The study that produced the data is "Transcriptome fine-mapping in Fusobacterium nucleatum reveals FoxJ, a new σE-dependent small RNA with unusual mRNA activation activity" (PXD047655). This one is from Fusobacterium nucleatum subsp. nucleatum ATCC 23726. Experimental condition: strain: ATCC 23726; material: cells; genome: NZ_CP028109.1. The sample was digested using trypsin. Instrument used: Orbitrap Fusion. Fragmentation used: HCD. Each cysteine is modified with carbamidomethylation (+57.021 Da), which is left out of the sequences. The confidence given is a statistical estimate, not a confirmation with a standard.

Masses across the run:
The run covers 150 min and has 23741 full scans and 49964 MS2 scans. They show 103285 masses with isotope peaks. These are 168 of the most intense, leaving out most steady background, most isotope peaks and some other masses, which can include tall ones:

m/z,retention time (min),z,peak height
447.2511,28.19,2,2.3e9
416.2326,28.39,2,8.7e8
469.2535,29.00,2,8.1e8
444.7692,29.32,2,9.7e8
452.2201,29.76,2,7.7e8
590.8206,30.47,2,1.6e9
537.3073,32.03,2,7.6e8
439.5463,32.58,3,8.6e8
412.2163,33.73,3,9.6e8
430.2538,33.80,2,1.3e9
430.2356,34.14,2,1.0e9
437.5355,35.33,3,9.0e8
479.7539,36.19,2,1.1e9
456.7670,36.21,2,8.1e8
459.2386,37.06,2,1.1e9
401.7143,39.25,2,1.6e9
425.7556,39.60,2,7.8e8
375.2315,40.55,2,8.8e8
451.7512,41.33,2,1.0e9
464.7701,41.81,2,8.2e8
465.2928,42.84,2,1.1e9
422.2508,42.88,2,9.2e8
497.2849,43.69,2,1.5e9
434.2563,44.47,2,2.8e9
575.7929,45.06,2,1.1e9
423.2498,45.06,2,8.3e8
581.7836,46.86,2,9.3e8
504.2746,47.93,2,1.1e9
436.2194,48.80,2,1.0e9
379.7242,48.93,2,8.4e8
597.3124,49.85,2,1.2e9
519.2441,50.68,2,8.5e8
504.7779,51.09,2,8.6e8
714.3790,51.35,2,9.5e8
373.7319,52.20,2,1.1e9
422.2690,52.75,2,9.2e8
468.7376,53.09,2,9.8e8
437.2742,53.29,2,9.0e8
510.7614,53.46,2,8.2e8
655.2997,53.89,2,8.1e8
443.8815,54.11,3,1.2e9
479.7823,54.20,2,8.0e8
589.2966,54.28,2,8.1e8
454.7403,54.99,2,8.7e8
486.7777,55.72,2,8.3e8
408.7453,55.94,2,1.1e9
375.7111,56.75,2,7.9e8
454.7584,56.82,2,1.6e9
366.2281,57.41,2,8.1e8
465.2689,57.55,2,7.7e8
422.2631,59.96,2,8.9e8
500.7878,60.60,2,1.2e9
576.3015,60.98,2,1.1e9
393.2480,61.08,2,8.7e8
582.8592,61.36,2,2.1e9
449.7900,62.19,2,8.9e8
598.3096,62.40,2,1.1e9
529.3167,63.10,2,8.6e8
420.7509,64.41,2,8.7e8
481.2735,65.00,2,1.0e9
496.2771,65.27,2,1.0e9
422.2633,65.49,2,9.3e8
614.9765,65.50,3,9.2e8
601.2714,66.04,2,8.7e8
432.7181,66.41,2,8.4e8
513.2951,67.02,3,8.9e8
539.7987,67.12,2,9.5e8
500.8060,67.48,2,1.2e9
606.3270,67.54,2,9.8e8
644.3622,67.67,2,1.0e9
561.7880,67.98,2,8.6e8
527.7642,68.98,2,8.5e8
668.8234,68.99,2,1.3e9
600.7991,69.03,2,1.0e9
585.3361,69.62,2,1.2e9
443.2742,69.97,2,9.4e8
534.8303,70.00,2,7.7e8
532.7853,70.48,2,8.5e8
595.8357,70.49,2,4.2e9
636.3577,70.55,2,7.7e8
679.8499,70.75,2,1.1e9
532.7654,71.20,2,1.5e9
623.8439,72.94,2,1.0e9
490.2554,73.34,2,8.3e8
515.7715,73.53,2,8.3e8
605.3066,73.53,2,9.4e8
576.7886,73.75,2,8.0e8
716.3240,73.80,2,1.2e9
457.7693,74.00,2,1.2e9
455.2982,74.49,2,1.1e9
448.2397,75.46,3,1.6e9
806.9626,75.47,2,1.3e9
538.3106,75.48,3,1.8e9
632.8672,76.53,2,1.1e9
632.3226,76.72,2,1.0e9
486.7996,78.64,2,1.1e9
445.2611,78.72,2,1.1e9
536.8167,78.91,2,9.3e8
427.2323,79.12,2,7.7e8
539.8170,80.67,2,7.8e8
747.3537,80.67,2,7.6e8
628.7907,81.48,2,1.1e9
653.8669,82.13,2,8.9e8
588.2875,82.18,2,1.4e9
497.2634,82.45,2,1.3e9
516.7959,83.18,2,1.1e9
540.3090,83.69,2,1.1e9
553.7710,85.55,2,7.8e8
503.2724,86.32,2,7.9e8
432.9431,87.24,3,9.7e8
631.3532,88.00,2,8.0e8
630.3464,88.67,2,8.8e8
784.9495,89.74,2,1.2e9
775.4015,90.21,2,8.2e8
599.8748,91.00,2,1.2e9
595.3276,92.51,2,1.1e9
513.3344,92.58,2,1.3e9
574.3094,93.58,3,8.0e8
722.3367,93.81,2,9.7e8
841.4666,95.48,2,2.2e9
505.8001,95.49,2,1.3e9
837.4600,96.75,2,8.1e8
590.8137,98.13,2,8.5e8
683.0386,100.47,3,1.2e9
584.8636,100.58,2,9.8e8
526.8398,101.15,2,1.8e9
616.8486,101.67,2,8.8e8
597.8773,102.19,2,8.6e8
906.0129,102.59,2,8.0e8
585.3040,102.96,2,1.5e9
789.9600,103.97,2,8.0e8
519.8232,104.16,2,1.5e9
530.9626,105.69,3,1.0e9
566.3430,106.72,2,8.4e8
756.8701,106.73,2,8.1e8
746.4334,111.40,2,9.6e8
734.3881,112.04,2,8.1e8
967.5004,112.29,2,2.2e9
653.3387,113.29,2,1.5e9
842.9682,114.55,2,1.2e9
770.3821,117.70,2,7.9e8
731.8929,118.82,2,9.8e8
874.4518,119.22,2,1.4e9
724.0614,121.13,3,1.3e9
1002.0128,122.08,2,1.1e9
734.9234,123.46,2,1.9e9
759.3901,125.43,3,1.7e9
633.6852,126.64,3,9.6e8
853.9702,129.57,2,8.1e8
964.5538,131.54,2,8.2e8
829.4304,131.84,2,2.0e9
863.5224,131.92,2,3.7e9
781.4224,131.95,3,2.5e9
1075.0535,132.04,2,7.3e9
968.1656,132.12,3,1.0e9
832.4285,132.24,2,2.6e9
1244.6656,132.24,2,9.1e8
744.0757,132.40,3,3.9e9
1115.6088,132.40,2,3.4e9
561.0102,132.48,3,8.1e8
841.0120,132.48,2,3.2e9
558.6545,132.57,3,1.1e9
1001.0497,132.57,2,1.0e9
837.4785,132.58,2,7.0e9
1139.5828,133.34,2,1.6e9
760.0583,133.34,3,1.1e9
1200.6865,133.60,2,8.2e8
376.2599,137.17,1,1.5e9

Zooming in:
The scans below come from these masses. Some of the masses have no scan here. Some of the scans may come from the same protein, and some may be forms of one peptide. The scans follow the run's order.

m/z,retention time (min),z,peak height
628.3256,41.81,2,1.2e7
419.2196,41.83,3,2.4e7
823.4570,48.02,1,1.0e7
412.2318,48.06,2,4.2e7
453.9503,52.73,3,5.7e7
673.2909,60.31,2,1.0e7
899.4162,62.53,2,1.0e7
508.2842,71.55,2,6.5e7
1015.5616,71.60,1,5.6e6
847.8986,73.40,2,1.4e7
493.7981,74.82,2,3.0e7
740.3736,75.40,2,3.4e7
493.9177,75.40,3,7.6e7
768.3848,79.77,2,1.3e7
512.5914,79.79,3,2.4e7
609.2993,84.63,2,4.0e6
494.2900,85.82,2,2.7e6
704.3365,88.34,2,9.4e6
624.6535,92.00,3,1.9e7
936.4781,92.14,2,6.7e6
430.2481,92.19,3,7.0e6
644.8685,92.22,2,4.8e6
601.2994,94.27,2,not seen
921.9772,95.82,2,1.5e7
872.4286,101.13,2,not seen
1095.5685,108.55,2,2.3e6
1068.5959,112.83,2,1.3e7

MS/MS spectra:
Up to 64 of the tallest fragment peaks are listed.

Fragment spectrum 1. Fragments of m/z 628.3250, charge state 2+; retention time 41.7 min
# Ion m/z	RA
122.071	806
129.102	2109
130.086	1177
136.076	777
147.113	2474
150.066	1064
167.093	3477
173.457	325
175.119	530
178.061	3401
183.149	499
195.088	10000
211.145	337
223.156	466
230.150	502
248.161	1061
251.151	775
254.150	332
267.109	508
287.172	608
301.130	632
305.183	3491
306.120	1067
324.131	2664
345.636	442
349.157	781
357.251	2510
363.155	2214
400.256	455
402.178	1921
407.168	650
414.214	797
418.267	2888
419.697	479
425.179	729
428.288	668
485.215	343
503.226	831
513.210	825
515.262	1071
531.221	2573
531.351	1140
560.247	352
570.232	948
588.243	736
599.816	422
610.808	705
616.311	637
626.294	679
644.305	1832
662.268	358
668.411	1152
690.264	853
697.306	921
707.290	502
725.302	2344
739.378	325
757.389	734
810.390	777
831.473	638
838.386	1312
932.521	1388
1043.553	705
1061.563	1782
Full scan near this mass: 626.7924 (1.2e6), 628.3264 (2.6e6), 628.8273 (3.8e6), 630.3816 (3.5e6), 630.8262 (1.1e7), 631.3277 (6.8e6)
Suggested sequence: GHETYHIIGTK, 99%
From: UDP-N-acetylmuramoyl-L-alanyl-D-glutamate--2,6-diaminopimelate ligase (murE, Q8R635)
Peak labels: y1 147.113, y2 248.161, y3 305.183, y4 418.267, y5 531.351, y6 668.411, y7 831.473, y8 932.521, y9 1061.563, y10 2+ 599.816, b2 195.088, b3 324.131, b4 425.179, b5 588.243, b6 725.302, b6 2+ 363.155, b7 838.386, b7 2+ 419.697, y1-H2O 129.102, y1-NH3 130.086, y2-H2O 230.150, y3-H2O 287.172, y4-H2O 400.256, y9-H2O 1043.553, b3-H2O 306.120, b4-H2O 407.168, b5-H2O 570.232, b6-H2O 707.290, a2 167.093, a5 560.247, a6 697.306, a7 810.390, HI-CO internal 223.156, HI internal 251.151, HE internal 267.109, YH internal 301.130, TYH internal 402.178, YHI internal 414.214, TYHI internal 515.262, HETY internal 531.221, immonium Y 136.076

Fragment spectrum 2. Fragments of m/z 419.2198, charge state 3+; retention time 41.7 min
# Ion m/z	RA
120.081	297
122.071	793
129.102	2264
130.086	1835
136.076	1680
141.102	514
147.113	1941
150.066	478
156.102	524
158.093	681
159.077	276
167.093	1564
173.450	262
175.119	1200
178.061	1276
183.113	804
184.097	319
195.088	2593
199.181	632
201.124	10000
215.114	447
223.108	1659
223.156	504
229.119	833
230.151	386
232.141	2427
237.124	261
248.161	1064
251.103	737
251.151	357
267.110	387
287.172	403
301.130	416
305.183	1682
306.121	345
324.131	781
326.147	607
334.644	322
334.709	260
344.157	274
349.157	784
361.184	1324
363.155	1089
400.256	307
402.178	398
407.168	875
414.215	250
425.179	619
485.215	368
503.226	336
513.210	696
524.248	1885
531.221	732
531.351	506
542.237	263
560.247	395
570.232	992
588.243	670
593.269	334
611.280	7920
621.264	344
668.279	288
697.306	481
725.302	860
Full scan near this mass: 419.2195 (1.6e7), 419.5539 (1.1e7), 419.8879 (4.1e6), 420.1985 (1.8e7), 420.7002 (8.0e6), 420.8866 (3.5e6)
The same neutral mass as scan 1, in a different charge state and at about the same time. Recurring here: scan 1's b4, b5, b6, b6 2+, y1, y2, y3 and y5.
Suggested sequence: GHETYHIIGTK, 99%
From: UDP-N-acetylmuramoyl-L-alanyl-D-glutamate--2,6-diaminopimelate ligase (murE, Q8R635)
Peak labels: y1 147.113, y2 248.161, y3 305.183, y5 531.351, y6 2+ 334.709, b2 195.088, b3 324.131, b4 425.179, b5 588.243, b6 725.302, b6 2+ 363.155, y1-H2O 129.102, y1-NH3 130.086, y2-H2O 230.151, y3-H2O 287.172, y4-H2O 400.256, y4-NH3 2+ 201.124, b3-H2O 306.121, b4-H2O 407.168, b5-H2O 570.232, a2 167.093, a5 560.247, a6 697.306, GT internal 159.077, HI-CO internal 223.156, HI internal 251.151, HE internal 267.110, YH internal 301.130, TYH internal 402.178, YHI internal 414.215, HETY internal 531.221, immonium Y 136.076

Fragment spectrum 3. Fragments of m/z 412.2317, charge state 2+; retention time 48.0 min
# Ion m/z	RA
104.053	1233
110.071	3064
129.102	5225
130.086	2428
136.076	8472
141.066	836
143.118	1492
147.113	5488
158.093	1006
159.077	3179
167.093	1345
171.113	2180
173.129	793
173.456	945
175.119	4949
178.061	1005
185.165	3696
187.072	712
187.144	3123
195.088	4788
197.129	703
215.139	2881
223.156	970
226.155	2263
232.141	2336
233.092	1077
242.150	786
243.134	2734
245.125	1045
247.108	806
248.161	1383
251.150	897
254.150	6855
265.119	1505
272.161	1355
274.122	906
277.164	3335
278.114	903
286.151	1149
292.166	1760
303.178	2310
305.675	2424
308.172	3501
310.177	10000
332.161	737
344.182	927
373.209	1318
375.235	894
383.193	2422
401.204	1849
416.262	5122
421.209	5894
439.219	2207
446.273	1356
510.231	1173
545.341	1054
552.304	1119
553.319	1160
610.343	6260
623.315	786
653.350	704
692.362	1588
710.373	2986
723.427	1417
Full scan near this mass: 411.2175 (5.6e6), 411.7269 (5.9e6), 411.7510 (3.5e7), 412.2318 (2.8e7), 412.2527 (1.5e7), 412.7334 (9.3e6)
Suggested sequence: IGTIEYK, 99%
From: UDP-N-acetylmuramoyl-L-alanyl-D-glutamate--2,6-diaminopimelate ligase (murE, Q8R635)
Peak labels: y1 147.113, y2 310.177, y3 439.219, y4 552.304, y5 653.350, y6 710.373, b2 171.113, b3 272.161, y1-H2O 129.102, y1-NH3 130.086, y2-H2O 292.166, y3-H2O 421.209, y6-H2O 692.362, b3-H2O 254.150, a2 143.118, TIE internal 344.182, GTIE internal 401.204, immonium Y 136.076

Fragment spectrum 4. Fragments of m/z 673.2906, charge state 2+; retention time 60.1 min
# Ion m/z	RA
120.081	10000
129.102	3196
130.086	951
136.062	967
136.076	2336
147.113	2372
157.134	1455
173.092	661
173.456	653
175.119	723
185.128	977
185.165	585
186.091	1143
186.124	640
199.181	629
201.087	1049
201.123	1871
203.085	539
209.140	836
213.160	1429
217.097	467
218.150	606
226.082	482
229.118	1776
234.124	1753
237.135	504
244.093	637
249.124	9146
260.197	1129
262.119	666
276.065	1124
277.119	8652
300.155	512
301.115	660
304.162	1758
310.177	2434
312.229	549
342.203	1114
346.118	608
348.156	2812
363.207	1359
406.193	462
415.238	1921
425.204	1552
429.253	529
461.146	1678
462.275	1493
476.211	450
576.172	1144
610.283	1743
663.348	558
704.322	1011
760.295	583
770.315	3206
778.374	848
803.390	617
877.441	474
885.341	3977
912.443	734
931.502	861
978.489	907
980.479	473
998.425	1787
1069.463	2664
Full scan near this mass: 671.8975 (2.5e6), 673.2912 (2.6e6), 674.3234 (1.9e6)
Suggested sequence: FEALDCGQDYK, 99%
From: UDP-N-acetylmuramoyl-L-alanyl-D-glutamate--2,6-diaminopimelate ligase (murE, Q8R635)
Peak labels: y1 147.113, y2 310.177, y3 425.204, y5 610.283, y6 770.315, y7 885.341, y8 998.425, y9 1069.463, b2 277.119, b3 348.156, y1-H2O 129.102, y1-NH3 130.086, a2 249.124, AL-CO internal 157.134, EA-CO internal 173.092, AL internal 185.128, EA internal 201.087, LD-CO internal 201.123, LD internal 229.118, QD internal 244.093, DC internal 276.065, ALD internal 300.155, GQD internal 301.115, CGQ internal 346.118, DCGQ internal 461.146, immonium F 120.081, immonium Y 136.076

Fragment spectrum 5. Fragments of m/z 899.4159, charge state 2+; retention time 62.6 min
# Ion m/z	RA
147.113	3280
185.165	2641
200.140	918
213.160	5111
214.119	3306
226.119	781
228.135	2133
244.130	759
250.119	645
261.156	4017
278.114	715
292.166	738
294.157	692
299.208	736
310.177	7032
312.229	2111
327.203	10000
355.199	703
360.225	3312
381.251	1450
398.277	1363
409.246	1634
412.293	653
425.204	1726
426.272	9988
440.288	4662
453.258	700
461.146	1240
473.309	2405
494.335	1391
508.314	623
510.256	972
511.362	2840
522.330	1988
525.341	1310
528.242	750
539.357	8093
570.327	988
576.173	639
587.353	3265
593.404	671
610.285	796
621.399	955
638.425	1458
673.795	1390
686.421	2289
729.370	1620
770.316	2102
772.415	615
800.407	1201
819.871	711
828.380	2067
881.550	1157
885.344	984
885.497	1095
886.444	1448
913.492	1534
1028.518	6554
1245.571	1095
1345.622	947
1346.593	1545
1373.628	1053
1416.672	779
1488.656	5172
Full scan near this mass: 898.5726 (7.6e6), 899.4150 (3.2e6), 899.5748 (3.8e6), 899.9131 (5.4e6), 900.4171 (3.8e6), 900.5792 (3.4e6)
Compared with scan 4, the neutral mass is about 452.25 Da heavier. Shared peaks include scan 4's y1, y2, y3, y5, y6 and y7. Moved by the same mass: scan 4's b2 to 729.370 (b7 here), b3 to 800.407 (b8 here).
Suggested sequence: AAPGRFEALDCGQDYK, 99%
From: UDP-N-acetylmuramoyl-L-alanyl-D-glutamate--2,6-diaminopimelate ligase (murE, Q8R635)
Peak labels: y1 147.113, y2 310.177, y3 425.204, y5 610.285, y6 770.316, y7 885.344, y14 2+ 828.380, b5 453.258, b7 729.370, b8 800.407, b9 913.492, b10 1028.518, b12 1245.571, b13 1373.628, b14 1488.656, y2-H2O 292.166, y14-NH3 2+ 819.871, a8 772.415, a9 885.497, APG internal 226.119, DCGQ internal 461.146

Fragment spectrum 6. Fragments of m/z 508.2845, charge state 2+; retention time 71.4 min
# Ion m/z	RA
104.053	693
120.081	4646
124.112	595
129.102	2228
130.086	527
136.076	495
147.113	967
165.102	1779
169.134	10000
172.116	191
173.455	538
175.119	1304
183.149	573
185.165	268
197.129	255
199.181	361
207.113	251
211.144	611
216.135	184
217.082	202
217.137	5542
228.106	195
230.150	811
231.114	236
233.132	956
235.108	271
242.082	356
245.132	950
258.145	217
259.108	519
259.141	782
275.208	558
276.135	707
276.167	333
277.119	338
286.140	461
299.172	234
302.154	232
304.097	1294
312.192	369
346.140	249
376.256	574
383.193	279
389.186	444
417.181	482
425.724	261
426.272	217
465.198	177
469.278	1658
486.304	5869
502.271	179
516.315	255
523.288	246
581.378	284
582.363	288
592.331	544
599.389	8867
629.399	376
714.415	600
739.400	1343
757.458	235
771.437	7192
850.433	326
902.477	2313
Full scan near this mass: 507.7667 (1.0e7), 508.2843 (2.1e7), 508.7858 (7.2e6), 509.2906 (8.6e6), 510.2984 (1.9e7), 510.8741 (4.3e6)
Suggested sequence: LMGDIPITR, 99%
From: UDP-N-acetylmuramoyl-L-alanyl-D-glutamate--2,6-diaminopimelate ligase (murE, Q8R635)
Peak labels: y1 175.119, y2 276.167, y4 486.304, y5 599.389, y6 714.415, y7 771.437, y8 902.477, b2 245.132, b3 302.154, b4 417.181, y2-NH3 259.141, y4-NH3 469.278, y5-H2O 581.378, y5-NH3 582.363, a2 217.137, a4 389.186, IP-CO internal 183.149, IP internal 211.144, GDI internal 286.140, MGD internal 304.097, PIT internal 312.192, GDIP internal 383.193, immonium M 104.053

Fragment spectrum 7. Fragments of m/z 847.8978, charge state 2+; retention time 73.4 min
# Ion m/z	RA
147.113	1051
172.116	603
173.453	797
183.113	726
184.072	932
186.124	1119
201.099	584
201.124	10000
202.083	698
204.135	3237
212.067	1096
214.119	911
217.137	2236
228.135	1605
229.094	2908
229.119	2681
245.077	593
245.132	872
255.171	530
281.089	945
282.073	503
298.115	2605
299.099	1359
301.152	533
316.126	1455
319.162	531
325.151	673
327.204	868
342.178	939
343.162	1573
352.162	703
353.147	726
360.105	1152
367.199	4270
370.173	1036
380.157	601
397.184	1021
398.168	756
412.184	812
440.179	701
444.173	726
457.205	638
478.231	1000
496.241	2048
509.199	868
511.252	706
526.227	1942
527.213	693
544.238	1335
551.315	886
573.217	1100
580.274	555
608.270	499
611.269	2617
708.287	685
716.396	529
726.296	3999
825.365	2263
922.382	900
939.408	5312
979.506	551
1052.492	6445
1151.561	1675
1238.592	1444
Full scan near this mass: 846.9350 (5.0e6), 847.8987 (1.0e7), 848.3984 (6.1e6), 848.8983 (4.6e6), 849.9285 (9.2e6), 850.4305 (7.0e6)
Suggested sequence: DINNSVINVDDEYGK, 99%
From: UDP-N-acetylmuramoyl-L-alanyl-D-glutamate--2,6-diaminopimelate ligase (murE, Q8R635)
Peak labels: y1 147.113, y2 204.135, y3 367.199, y4 496.241, y5 611.269, y6 726.296, y7 825.365, y8 939.408, y9 1052.492, y10 1151.561, y11 1238.592, b2 229.119, b3 343.162, b4 457.205, b5 544.238, y2-H2O 186.124, y4-H2O 478.231, y6-H2O 708.287, y8-NH3 922.382, b3-H2O 325.151, b4-NH3 440.179, b5-H2O 526.227, b5-NH3 527.213, a2 201.124, NS-H2O internal 184.072, NN-CO internal 201.099, NS internal 202.083, NV internal 214.119, IN internal 228.135, NN internal 229.094, DE internal 245.077, NNS-H2O internal 298.115, NSV internal 301.152, NNS internal 316.126, VIN internal 327.204, INN internal 342.178, DDE internal 360.105, NVDD internal 444.173

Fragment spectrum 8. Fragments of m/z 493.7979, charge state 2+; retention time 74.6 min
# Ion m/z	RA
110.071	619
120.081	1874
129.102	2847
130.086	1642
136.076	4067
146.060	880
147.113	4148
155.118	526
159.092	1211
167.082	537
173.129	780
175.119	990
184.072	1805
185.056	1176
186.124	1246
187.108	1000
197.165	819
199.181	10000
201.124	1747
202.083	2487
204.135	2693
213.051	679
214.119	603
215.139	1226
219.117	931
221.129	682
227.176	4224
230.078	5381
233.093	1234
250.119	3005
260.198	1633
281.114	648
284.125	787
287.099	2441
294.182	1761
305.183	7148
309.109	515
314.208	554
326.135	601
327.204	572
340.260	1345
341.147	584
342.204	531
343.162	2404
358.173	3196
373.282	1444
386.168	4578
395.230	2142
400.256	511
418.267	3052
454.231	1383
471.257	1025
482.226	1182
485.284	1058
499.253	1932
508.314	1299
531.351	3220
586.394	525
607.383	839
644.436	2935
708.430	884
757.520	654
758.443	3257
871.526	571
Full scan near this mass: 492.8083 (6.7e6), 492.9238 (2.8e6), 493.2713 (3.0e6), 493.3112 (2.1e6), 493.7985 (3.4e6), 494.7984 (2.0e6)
Suggested sequence: NDIILITGK, 99%
From: UDP-N-acetylmuramoyl-L-alanyl-D-glutamate--2,6-diaminopimelate ligase (murE, Q8R635)
Peak labels: y1 147.113, y2 204.135, y3 305.183, y4 418.267, y5 531.351, y6 644.436, y7 757.520, b2 230.078, b3 343.162, y1-H2O 129.102, y1-NH3 130.086, y2-H2O 186.124, y2-NH3 187.108, y4-H2O 400.256, y4-NH3 2+ 201.124, y6-NH3 2+ 314.208, b2-NH3 213.051, b3-NH3 326.135, a2 202.083, prec-NH3 2+ 485.284, IIL internal 340.260, DII internal 342.204
Probable second peptide in the scan: LIGDNVILK [z=2] - b2 227.176, y2 260.198, y3 373.282, y5 586.394, y7 758.443, y8 871.526

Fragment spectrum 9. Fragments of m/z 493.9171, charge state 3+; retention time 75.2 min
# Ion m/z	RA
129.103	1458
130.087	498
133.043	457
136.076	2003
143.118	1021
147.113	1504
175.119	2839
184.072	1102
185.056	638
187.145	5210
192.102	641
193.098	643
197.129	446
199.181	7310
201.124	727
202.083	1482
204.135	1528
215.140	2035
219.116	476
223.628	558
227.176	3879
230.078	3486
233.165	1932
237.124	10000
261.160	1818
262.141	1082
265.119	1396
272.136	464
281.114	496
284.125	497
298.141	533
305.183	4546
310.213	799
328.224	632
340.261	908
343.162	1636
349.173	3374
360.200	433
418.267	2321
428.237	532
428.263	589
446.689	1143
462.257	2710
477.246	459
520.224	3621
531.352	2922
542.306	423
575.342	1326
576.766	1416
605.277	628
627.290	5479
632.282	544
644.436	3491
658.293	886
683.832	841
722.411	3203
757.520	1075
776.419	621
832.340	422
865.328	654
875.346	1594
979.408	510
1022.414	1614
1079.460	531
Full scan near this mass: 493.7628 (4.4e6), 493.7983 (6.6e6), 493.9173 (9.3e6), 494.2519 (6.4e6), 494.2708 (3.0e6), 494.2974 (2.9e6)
Suggested sequence: IITIFGCGGDRDR, 99%
From: UDP-N-acetylmuramoyl-L-alanyl-D-glutamate--2,6-diaminopimelate ligase (murE, Q8R635)
Peak labels: y1 175.119, y3 2+ 223.628, y8 2+ 446.689, y9 2+ 520.224, y10 2+ 576.766, y11 2+ 627.290, y12 2+ 683.832, b2 227.176, b3 328.224, y2-H2O 272.136, y3-H2O 428.237, y6-NH3 658.293, y8-NH3 875.346, y9-NH3 1022.414, b3-H2O 310.213, a2 199.181, immonium C(cam) 133.043
Probable second peptide in the scan: NDIILITGK [z=2] - y1 147.113, y2 204.135, b2 230.078, y3 305.183, b3 343.162, y4 418.267, y5 531.352, y6 644.436, y7 757.520

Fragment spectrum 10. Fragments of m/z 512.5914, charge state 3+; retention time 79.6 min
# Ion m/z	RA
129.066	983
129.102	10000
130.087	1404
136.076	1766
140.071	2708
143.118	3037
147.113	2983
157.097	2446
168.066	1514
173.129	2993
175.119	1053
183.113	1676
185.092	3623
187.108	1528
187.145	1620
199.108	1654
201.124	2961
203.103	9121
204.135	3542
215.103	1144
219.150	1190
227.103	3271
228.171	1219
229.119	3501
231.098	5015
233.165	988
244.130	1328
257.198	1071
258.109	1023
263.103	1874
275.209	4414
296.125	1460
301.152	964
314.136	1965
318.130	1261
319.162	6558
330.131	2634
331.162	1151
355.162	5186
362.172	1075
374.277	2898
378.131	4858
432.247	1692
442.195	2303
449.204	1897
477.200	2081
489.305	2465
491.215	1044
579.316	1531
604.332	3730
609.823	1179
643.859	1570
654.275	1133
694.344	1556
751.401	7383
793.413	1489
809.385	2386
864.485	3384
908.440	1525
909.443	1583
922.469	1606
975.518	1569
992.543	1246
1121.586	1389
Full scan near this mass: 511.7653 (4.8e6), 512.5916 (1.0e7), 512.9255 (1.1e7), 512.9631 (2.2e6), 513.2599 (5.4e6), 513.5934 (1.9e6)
Suggested sequence: TESPEQIFDDVKK, 99%
From: UDP-N-acetylmuramoyl-L-alanyl-D-glutamate--2,6-diaminopimelate ligase (murE, Q8R635)
Peak labels: y1 147.113, y2 275.209, y3 374.277, y4 489.305, y5 604.332, y6 751.401, y7 864.485, y8 992.543, y9 1121.586, y10 2+ 609.823, b2 231.098, b3 318.130, y1-H2O 129.102, y1-NH3 130.087, y2-H2O 257.198, y8-NH3 975.518, b6-H2O 654.275, a2 203.103, ESP-H2O internal 296.125, ESP internal 314.136, DDV internal 330.131, PEQ internal 355.162, FDD internal 378.131, SPEQ internal 442.195, FDDV internal 477.200, IFDD internal 491.215

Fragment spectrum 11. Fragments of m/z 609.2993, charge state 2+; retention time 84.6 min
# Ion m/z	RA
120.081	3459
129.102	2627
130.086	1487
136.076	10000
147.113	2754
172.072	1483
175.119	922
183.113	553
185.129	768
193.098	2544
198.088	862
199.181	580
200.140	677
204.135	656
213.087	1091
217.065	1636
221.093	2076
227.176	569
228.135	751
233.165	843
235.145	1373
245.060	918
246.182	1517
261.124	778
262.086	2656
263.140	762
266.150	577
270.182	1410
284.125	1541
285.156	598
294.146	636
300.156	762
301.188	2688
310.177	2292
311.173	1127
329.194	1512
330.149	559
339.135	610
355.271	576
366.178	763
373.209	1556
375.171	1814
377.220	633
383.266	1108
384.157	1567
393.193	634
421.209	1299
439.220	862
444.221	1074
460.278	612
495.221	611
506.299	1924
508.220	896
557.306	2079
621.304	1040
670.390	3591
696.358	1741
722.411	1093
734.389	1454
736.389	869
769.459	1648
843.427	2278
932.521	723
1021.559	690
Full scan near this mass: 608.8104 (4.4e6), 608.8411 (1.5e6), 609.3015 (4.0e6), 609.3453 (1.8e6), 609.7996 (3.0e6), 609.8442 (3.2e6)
Suggested sequence: M[+15.9949]NIFSGIEYK, 99%
From: UDP-N-acetylmuramoyl-L-alanyl-D-glutamate--2,6-diaminopimelate ligase (murE, Q8R635)
Peak labels: y1 147.113, y2 310.177, y3 439.220, y6 696.358, y7 843.427, b2 262.086, b3 375.171, y1-H2O 129.102, y1-NH3 130.086, y3-H2O 421.209, b2-CH4SO 198.088, b2-NH3 245.060, b3-CH4SO 311.173, GIE internal 300.156, immonium F 120.081, immonium Y 136.076

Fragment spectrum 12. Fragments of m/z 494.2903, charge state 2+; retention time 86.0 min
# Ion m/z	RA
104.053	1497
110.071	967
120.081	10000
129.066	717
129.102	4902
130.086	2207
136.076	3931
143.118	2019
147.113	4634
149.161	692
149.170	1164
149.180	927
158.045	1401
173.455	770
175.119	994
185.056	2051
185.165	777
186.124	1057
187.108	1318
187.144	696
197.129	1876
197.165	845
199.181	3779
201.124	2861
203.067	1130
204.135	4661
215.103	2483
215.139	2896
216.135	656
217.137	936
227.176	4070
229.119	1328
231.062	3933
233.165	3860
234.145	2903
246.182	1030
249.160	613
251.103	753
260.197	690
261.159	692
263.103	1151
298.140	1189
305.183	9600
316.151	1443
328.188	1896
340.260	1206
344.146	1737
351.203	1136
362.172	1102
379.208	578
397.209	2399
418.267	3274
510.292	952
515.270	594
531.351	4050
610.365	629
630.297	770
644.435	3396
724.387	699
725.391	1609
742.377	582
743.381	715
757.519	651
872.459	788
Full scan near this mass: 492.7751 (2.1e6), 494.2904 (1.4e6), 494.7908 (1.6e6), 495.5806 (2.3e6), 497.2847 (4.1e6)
Against scan 8, the neutral mass is about 0.98 Da heavier. The peaks in common include that scan's y1, y2, y3, y4, y5, y6 and y7. Moved by the same mass: scan 8's b2 to 231.062, b3 to 344.146.
Suggested sequence: N[+0.9840]DIILITGK, 98%
From: UDP-N-acetylmuramoyl-L-alanyl-D-glutamate--2,6-diaminopimelate ligase (murE, Q8R635)
Peak labels: y1 147.113, y2 204.135, y3 305.183, y4 418.267, y5 531.351, y6 644.435, y7 757.519, b2 231.062, b3 344.146, y1-H2O 129.102, y1-NH3 130.086, y2-H2O 186.124, y2-NH3 187.108, y4-NH3 2+ 201.124, a2 203.067, a3 316.151, IIL internal 340.260

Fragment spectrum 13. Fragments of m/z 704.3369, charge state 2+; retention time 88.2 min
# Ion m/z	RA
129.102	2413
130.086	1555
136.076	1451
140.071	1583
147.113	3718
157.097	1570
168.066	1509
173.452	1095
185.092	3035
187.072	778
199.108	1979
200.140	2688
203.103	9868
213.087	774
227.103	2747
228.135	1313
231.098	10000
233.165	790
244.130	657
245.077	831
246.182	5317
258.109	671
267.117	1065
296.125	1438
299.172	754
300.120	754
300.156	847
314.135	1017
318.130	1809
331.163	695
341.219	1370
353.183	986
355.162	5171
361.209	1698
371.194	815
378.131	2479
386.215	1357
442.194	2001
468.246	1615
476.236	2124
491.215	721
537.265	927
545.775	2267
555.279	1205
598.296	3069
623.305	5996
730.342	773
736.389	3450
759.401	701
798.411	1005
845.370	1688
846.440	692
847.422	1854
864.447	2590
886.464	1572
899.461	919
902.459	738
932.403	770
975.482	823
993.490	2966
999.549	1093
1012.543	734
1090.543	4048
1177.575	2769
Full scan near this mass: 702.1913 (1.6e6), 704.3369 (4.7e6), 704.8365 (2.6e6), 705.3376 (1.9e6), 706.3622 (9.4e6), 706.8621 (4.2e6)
Against scan 10, the neutral mass is about 128.09 Da lighter. Shared peaks include that scan's b2, b3 and y1. Moved by the same mass: scan 10's y3 to 246.182 (y2 here), y4 to 361.209 (y3 here), y5 to 476.236 (y4 here), y6 to 623.305 (y5 here), y7 to 736.389 (y6 here).
Suggested sequence: TESPEQIFDDVK, 99%
From: UDP-N-acetylmuramoyl-L-alanyl-D-glutamate--2,6-diaminopimelate ligase (murE, Q8R635)
Peak labels: y1 147.113, y2 246.182, y3 361.209, y4 476.236, y5 623.305, y6 736.389, y7 864.447, y8 993.490, y9 1090.543, y9 2+ 545.775, y10 1177.575, b2 231.098, b3 318.130, y1-H2O 129.102, y1-NH3 130.086, y7-H2O 846.440, y7-NH3 847.422, y8-H2O 975.482, y9-NH3 2+ 537.265, b2-H2O 213.087, b3-H2O 300.120, a2 203.103, SP-CO internal 157.097, SP internal 185.092, PE-CO internal 199.108, PE internal 227.103, EQ internal 258.109, ESP-H2O internal 296.125, ESP internal 314.135, EQI-H2O internal 353.183, PEQ internal 355.162, EQI internal 371.194, FDD internal 378.131, SPEQ internal 442.194, PEQI internal 468.246, IFDD internal 491.215, PEQIFD internal 730.342
Probable second peptide in the scan: KLNEISSNIVLTSIPDNPR [z=3] - y3 386.215, y5 598.296, y7 798.411, b8 886.464, y8 899.461, b9 999.549, y9 1012.543

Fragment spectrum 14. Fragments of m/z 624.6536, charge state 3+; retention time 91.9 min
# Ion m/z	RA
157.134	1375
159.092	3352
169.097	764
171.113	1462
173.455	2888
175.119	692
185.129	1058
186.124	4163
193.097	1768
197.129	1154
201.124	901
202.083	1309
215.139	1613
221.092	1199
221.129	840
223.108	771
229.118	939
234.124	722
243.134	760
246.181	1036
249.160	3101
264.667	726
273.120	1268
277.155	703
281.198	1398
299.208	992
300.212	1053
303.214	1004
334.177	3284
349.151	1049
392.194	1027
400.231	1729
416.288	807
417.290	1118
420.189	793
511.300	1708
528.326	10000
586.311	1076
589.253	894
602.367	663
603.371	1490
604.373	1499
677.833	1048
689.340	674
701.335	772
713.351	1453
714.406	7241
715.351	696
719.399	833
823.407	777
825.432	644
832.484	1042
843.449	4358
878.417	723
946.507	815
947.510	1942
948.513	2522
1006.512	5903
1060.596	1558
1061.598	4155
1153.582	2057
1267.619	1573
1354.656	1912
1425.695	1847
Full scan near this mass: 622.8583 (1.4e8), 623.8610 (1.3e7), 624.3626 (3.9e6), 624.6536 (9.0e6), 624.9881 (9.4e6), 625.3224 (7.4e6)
Suggested sequence: LGYIASNFYEWPQRK, 99%
From: UDP-N-acetylmuramoyl-L-alanyl-D-glutamate--2,6-diaminopimelate ligase (murE, Q8R635)
Peak labels: y2 303.214, y4 528.326, y4 2+ 264.667, y5 714.406, y6 843.449, y7 1006.512, y8 1153.582, y9 1267.619, y10 1354.656, y10 2+ 677.833, y11 1425.695, y11 2+ 713.351, b2 171.113, b3 334.177, y4-NH3 511.300, y6-H2O 825.432, IA-CO internal 157.134, IA internal 185.129, GY-CO internal 193.097, SN internal 202.083, GY internal 221.092, YI-CO internal 249.160, ASN internal 273.120, YI internal 277.155, SNF internal 349.151, ASNF internal 420.189, immonium W 159.092

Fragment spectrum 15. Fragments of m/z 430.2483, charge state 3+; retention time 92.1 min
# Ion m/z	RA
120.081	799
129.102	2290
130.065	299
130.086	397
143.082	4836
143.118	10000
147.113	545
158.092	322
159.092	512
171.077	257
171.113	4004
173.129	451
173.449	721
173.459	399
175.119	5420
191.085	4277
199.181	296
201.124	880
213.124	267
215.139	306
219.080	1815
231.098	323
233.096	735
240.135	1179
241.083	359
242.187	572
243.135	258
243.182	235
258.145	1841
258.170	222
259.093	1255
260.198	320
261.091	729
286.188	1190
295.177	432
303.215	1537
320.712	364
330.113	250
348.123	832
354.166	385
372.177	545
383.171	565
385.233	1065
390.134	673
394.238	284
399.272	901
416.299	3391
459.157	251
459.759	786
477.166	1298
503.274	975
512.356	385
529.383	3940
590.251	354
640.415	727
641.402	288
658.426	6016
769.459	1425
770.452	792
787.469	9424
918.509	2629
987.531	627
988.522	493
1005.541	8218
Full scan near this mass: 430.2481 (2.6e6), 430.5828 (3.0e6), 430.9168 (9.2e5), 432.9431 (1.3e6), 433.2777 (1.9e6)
Suggested sequence: IGISMEEILKR, 99%
From: UDP-N-acetylmuramoyl-L-alanyl-D-glutamate--2,6-diaminopimelate ligase (murE, Q8R635)
Peak labels: y1 175.119, y2 303.215, y3 416.299, y4 529.383, y5 658.426, y6 787.469, y6 2+ 394.238, y7 918.509, y7 2+ 459.759, y8 1005.541, y8 2+ 503.274, b2 171.113, y1-NH3 158.092, y2-NH3 286.188, y3-NH3 399.272, y4-NH3 512.356, y5-H2O 640.415, y5-NH3 641.402, y5-H2O 2+ 320.712, y6-H2O 769.459, y6-H2O 2+ 385.233, y8-H2O 987.531, y8-NH3 988.522, a2 143.118, IS-CO internal 173.129, SM-CO internal 191.085, IS internal 201.124, EI-CO internal 215.139, SM internal 219.080, EE-CO internal 231.098, ME-CO internal 233.096, GIS-H2O internal 240.135, EE-H2O internal 241.083, LK internal 242.187, EI internal 243.135, GIS internal 258.145, EE internal 259.093, ME internal 261.091, SME-H2O internal 330.113, SME internal 348.123, EEI-H2O internal 354.166, EEI internal 372.177, MEE internal 390.134, SMEE internal 477.166

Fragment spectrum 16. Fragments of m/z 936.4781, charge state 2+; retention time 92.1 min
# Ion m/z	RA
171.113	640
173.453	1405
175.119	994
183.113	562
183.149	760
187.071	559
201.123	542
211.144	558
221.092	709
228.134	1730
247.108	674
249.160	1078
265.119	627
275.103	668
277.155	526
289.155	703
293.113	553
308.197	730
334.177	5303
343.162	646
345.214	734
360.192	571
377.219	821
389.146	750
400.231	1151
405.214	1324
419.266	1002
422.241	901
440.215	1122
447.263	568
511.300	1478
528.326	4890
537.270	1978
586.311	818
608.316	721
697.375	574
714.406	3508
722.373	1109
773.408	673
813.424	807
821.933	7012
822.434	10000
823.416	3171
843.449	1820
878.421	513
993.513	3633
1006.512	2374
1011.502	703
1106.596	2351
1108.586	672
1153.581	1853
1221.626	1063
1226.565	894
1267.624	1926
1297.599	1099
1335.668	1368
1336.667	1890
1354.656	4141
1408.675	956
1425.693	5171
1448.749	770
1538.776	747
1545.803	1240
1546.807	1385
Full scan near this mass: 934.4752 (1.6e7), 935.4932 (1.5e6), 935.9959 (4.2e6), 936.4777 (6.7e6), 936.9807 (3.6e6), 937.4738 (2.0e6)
Same neutral mass as scan 14, in a different charge state and at about the same time. The peaks in common include scan 14's y4, y5, y6, y7, y8, y9, y10 and y11.
Suggested sequence: LGYIASNFYEWPQRK, 99%
From: UDP-N-acetylmuramoyl-L-alanyl-D-glutamate--2,6-diaminopimelate ligase (murE, Q8R635)
Peak labels: y4 528.326, y5 714.406, y6 843.449, y7 1006.512, y8 1153.581, y9 1267.624, y10 1354.656, y11 1425.693, y12 1538.776, b2 171.113, b3 334.177, b4 447.263, y4-NH3 511.300, y5-NH3 697.375, y11-NH3 1408.675, b9-H2O 1011.502, a4 419.266, GYIA internal 405.214

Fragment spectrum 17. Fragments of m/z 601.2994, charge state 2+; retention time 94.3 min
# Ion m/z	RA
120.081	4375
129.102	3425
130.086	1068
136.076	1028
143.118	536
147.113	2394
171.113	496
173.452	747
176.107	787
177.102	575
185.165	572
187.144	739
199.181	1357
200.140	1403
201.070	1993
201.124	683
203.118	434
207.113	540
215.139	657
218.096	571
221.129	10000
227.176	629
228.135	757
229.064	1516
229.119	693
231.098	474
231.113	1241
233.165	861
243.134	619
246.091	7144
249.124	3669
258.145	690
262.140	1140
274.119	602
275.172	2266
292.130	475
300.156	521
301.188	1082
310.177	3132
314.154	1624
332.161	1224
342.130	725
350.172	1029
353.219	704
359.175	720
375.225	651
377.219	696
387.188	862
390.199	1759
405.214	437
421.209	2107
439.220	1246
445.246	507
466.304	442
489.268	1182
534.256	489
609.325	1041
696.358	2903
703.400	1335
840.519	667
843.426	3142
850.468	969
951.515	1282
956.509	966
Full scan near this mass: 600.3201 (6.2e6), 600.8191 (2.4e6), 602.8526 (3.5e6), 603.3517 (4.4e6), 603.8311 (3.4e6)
Against scan 11, the neutral mass is about 16.00 Da lighter. Shared peaks include scan 11's y1, y2, y3, y6 and y7. Moved by the same mass: that scan's b2 to 246.091, b3 to 359.175.
Suggested sequence: MNIFSGIEYK, 99%
From: UDP-N-acetylmuramoyl-L-alanyl-D-glutamate--2,6-diaminopimelate ligase (murE, Q8R635)
Peak labels: y1 147.113, y2 310.177, y3 439.220, y5 609.325, y6 696.358, y7 843.426, y8 956.509, b2 246.091, b3 359.175, y1-H2O 129.102, y1-NH3 130.086, y3-H2O 421.209, b2-NH3 229.064, a2 218.096, SGI internal 258.145, FSG-H2O internal 274.119, FSG internal 292.130, GIE internal 300.156, SGIE internal 387.188, IFSG internal 405.214, immonium F 120.081, immonium Y 136.076
Probable second peptide in the scan: TFTFTLVDGAK [z=2] - b2 249.124, y3 275.172, b3 350.172, y4 390.199, y5 489.268, y7 703.400, y8 850.468, y9 951.515

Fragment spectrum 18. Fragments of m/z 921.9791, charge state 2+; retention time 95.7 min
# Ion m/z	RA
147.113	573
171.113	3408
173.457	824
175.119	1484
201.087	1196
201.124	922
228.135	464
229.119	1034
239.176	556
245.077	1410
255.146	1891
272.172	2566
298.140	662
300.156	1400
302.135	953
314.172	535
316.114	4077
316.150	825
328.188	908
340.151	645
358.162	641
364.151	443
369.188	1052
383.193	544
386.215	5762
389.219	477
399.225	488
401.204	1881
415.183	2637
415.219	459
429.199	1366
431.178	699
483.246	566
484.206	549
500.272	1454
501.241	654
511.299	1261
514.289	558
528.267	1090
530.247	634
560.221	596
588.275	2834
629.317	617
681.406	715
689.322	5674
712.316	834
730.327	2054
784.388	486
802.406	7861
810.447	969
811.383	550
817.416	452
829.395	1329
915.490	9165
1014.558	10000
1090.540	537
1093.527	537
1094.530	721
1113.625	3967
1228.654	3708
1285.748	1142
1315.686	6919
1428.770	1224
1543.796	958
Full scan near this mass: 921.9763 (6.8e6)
Suggested sequence: VAEDLSDVVILTSDNPR, 99%
From: UDP-N-acetylmuramoyl-L-alanyl-D-glutamate--2,6-diaminopimelate ligase (murE, Q8R635)
Peak labels: y1 175.119, y2 272.172, y3 386.215, y4 501.241, y5 588.275, y6 689.322, y7 802.406, y8 915.490, y9 1014.558, y10 1113.625, y11 1228.654, y12 1315.686, y13 1428.770, y14 1543.796, b2 171.113, b3 300.156, b4 415.183, b5 528.267, b7 730.327, b8 829.395, y2-NH3 255.146, y3-NH3 369.188, y7-H2O 784.388, b7-H2O 712.316, b8-H2O 811.383, a5 500.272, AE internal 201.087, LS internal 201.124, DL internal 229.119, ED internal 245.077, DLS-H2O internal 298.140, SDV internal 302.135, DVV internal 314.172, AED internal 316.114, DLS internal 316.150, EDL-H2O internal 340.151, EDL internal 358.162, SDVV internal 401.204, LSDV internal 415.219, AEDL internal 429.199, DLSD internal 431.178

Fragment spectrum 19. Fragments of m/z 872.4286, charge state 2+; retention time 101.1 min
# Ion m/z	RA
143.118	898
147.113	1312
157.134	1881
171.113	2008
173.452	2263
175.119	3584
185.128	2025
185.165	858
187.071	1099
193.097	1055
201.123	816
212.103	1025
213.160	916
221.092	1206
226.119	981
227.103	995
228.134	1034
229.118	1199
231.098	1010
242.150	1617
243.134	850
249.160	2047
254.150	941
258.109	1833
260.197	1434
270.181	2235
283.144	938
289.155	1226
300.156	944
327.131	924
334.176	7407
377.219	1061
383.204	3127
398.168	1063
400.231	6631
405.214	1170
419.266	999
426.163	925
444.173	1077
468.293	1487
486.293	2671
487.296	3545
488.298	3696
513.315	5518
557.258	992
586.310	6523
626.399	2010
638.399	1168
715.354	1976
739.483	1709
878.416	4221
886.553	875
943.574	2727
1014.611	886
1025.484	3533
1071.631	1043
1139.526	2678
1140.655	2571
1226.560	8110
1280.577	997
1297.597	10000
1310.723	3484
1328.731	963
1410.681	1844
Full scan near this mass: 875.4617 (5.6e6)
Compared with scan 14, this peptide measures about 128.10 Da lighter. Recurring here: scan 14's b2 and b3. Shifted by that mass: scan 14's y2 to 175.119 (y1 here), y4 to 400.231 (y3 here), y5 to 586.310 (y4 here), y6 to 715.354 (y5 here), y7 to 878.416 (y6 here).
Suggested sequence: LGYIASNFYEWPQR, 99%
From: UDP-N-acetylmuramoyl-L-alanyl-D-glutamate--2,6-diaminopimelate ligase (murE, Q8R635)
Peak labels: y1 175.119, y3 400.231, y4 586.310, y5 715.354, y6 878.416, y7 1025.484, y8 1139.526, y9 1226.560, y10 1297.597, y11 1410.681, b2 171.113, b3 334.176, y3-NH3 383.204, y10-NH3 1280.577, a2 143.118, IA-CO internal 157.134, IA internal 185.128, GY-CO internal 193.097, GY internal 221.092, PQ internal 226.119, GYIA internal 405.214

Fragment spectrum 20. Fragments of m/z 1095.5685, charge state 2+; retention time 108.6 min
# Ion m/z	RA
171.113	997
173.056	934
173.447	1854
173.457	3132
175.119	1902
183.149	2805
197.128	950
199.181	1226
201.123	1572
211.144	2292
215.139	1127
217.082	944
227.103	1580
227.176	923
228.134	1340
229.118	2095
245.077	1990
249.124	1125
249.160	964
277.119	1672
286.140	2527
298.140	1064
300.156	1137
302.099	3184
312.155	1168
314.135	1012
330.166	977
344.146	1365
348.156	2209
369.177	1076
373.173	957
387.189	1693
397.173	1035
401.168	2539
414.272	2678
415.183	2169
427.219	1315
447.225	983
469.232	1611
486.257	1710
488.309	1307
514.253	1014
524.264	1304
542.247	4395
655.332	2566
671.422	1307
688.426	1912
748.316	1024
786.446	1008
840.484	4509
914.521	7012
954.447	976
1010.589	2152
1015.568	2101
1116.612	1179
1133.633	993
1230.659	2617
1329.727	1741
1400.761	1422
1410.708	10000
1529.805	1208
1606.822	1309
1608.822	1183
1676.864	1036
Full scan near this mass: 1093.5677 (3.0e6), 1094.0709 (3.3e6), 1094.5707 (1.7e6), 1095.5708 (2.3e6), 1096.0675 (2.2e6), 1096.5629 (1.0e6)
Suggested sequence: IGDEVFEAVNTTPESLDLIK, 99%
From: a variant or close relative of UDP-N-acetylmuramoyl-L-alanyl-D-glutamate--2,6-diaminopimelate ligase (murE, Q8R635)
Peak labels: y4 488.309, y6 688.426, y8 914.521, y9 1015.568, y10 1116.612, y11 1230.659, y12 1329.727, y13 1400.761, y14 1529.805, y15 1676.864, b2 171.113, b3 286.140, b4 415.183, b5 514.253, b4-H2O 397.173, a4 387.189, a5 486.257, EAV internal 300.156, GDE internal 302.099, ESL-H2O internal 312.155, PES internal 314.135, ESL internal 330.166, DEV internal 344.146, FEA internal 348.156, GDEV internal 401.168, PESL internal 427.219, VFEA internal 447.225, PESLD internal 542.247, PESLDL internal 655.332

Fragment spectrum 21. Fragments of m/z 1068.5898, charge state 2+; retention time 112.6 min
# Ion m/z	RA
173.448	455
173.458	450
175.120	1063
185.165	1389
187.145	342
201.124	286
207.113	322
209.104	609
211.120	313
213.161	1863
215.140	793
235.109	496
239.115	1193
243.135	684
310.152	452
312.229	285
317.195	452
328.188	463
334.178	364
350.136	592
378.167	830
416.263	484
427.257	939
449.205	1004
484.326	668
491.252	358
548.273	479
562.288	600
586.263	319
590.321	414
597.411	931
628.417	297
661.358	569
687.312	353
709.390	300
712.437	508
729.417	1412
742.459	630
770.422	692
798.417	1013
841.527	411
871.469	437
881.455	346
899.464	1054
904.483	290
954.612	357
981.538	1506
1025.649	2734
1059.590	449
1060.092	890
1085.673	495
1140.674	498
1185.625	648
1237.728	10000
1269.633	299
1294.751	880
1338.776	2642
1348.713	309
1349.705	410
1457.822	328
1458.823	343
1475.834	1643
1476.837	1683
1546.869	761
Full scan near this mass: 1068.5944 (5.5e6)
Suggested sequence: VIVDYAHTPDALVNVIVAAR, 90%
From: UDP-N-acetylmuramoyl-L-alanyl-D-glutamate--2,6-diaminopimelate ligase (murE, Q8R635)
Peak labels: y1 175.120, y3 317.195, y4 416.263, y6 628.417, y7 742.459, y8 841.527, y9 954.612, y10 1025.649, y11 1140.674, y12 1237.728, y13 1338.776, y14 1475.834, y15 1546.869, b2 213.161, b3 312.229, b4 427.257, b5 590.321, b6 661.358, b7 798.417, b8 899.464, b19 2+ 981.538, y14-H2O 1457.822, y14-NH3 1458.823, y14-H2O 2+ 729.417, b8-H2O 881.455, a2 185.165, a7 770.422, a8 871.469, prec-H2O 2+ 1059.590, prec-NH3 2+ 1060.092, YA-CO internal 207.113, AH internal 209.104, HT-CO internal 211.120, YA internal 235.109, HT internal 239.115, AHT internal 310.152, IVD internal 328.188, DYA internal 350.136, VDY internal 378.167, VDYA internal 449.205, IVDY internal 491.252, y14 13C 1476.837

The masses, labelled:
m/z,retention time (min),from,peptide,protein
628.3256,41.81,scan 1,GHETYHIIGTK,murE
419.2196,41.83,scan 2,GHETYHIIGTK,murE
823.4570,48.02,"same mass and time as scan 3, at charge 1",IGTIEYK,murE
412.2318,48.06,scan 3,IGTIEYK,murE
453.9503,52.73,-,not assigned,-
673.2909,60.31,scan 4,FEALDCGQDYK,murE
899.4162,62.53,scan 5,AAPGRFEALDCGQDYK,murE
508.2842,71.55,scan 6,LMGDIPITR,murE
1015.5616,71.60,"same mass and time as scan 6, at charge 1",LMGDIPITR,murE
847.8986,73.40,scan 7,DINNSVINVDDEYGK,murE
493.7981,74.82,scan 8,NDIILITGK,murE
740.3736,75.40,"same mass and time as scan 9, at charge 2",IITIFGCGGDRDR,murE
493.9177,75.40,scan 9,IITIFGCGGDRDR,murE
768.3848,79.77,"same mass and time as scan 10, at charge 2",TESPEQIFDDVKK,murE
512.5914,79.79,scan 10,TESPEQIFDDVKK,murE
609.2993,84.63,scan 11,M[+15.9949]NIFSGIEYK,murE
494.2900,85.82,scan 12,N[+0.9840]DIILITGK,murE
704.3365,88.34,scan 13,TESPEQIFDDVK,murE
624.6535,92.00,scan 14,LGYIASNFYEWPQRK,murE
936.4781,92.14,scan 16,LGYIASNFYEWPQRK,murE
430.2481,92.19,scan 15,IGISMEEILKR,murE
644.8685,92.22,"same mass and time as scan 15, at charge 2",IGISMEEILKR,murE
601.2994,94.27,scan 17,MNIFSGIEYK,murE
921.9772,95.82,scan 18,VAEDLSDVVILTSDNPR,murE
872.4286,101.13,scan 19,LGYIASNFYEWPQR,murE
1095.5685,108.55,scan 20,IGDEVFEAVNTTPESLDLIK,a variant or close relative of murE
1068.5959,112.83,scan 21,VIVDYAHTPDALVNVIVAAR,murE

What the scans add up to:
- Scans 1, 2, 3, 4, 5, 6, 7, 8, 9, 10, 11, 12, 13, 14, 15, 16, 17, 18, 19, 20 and 21: 17 peptides of UDP-N-acetylmuramoyl-L-alanyl-D-glutamate--2,6-diaminopimelate ligase (murE, Q8R635) or of its close relatives.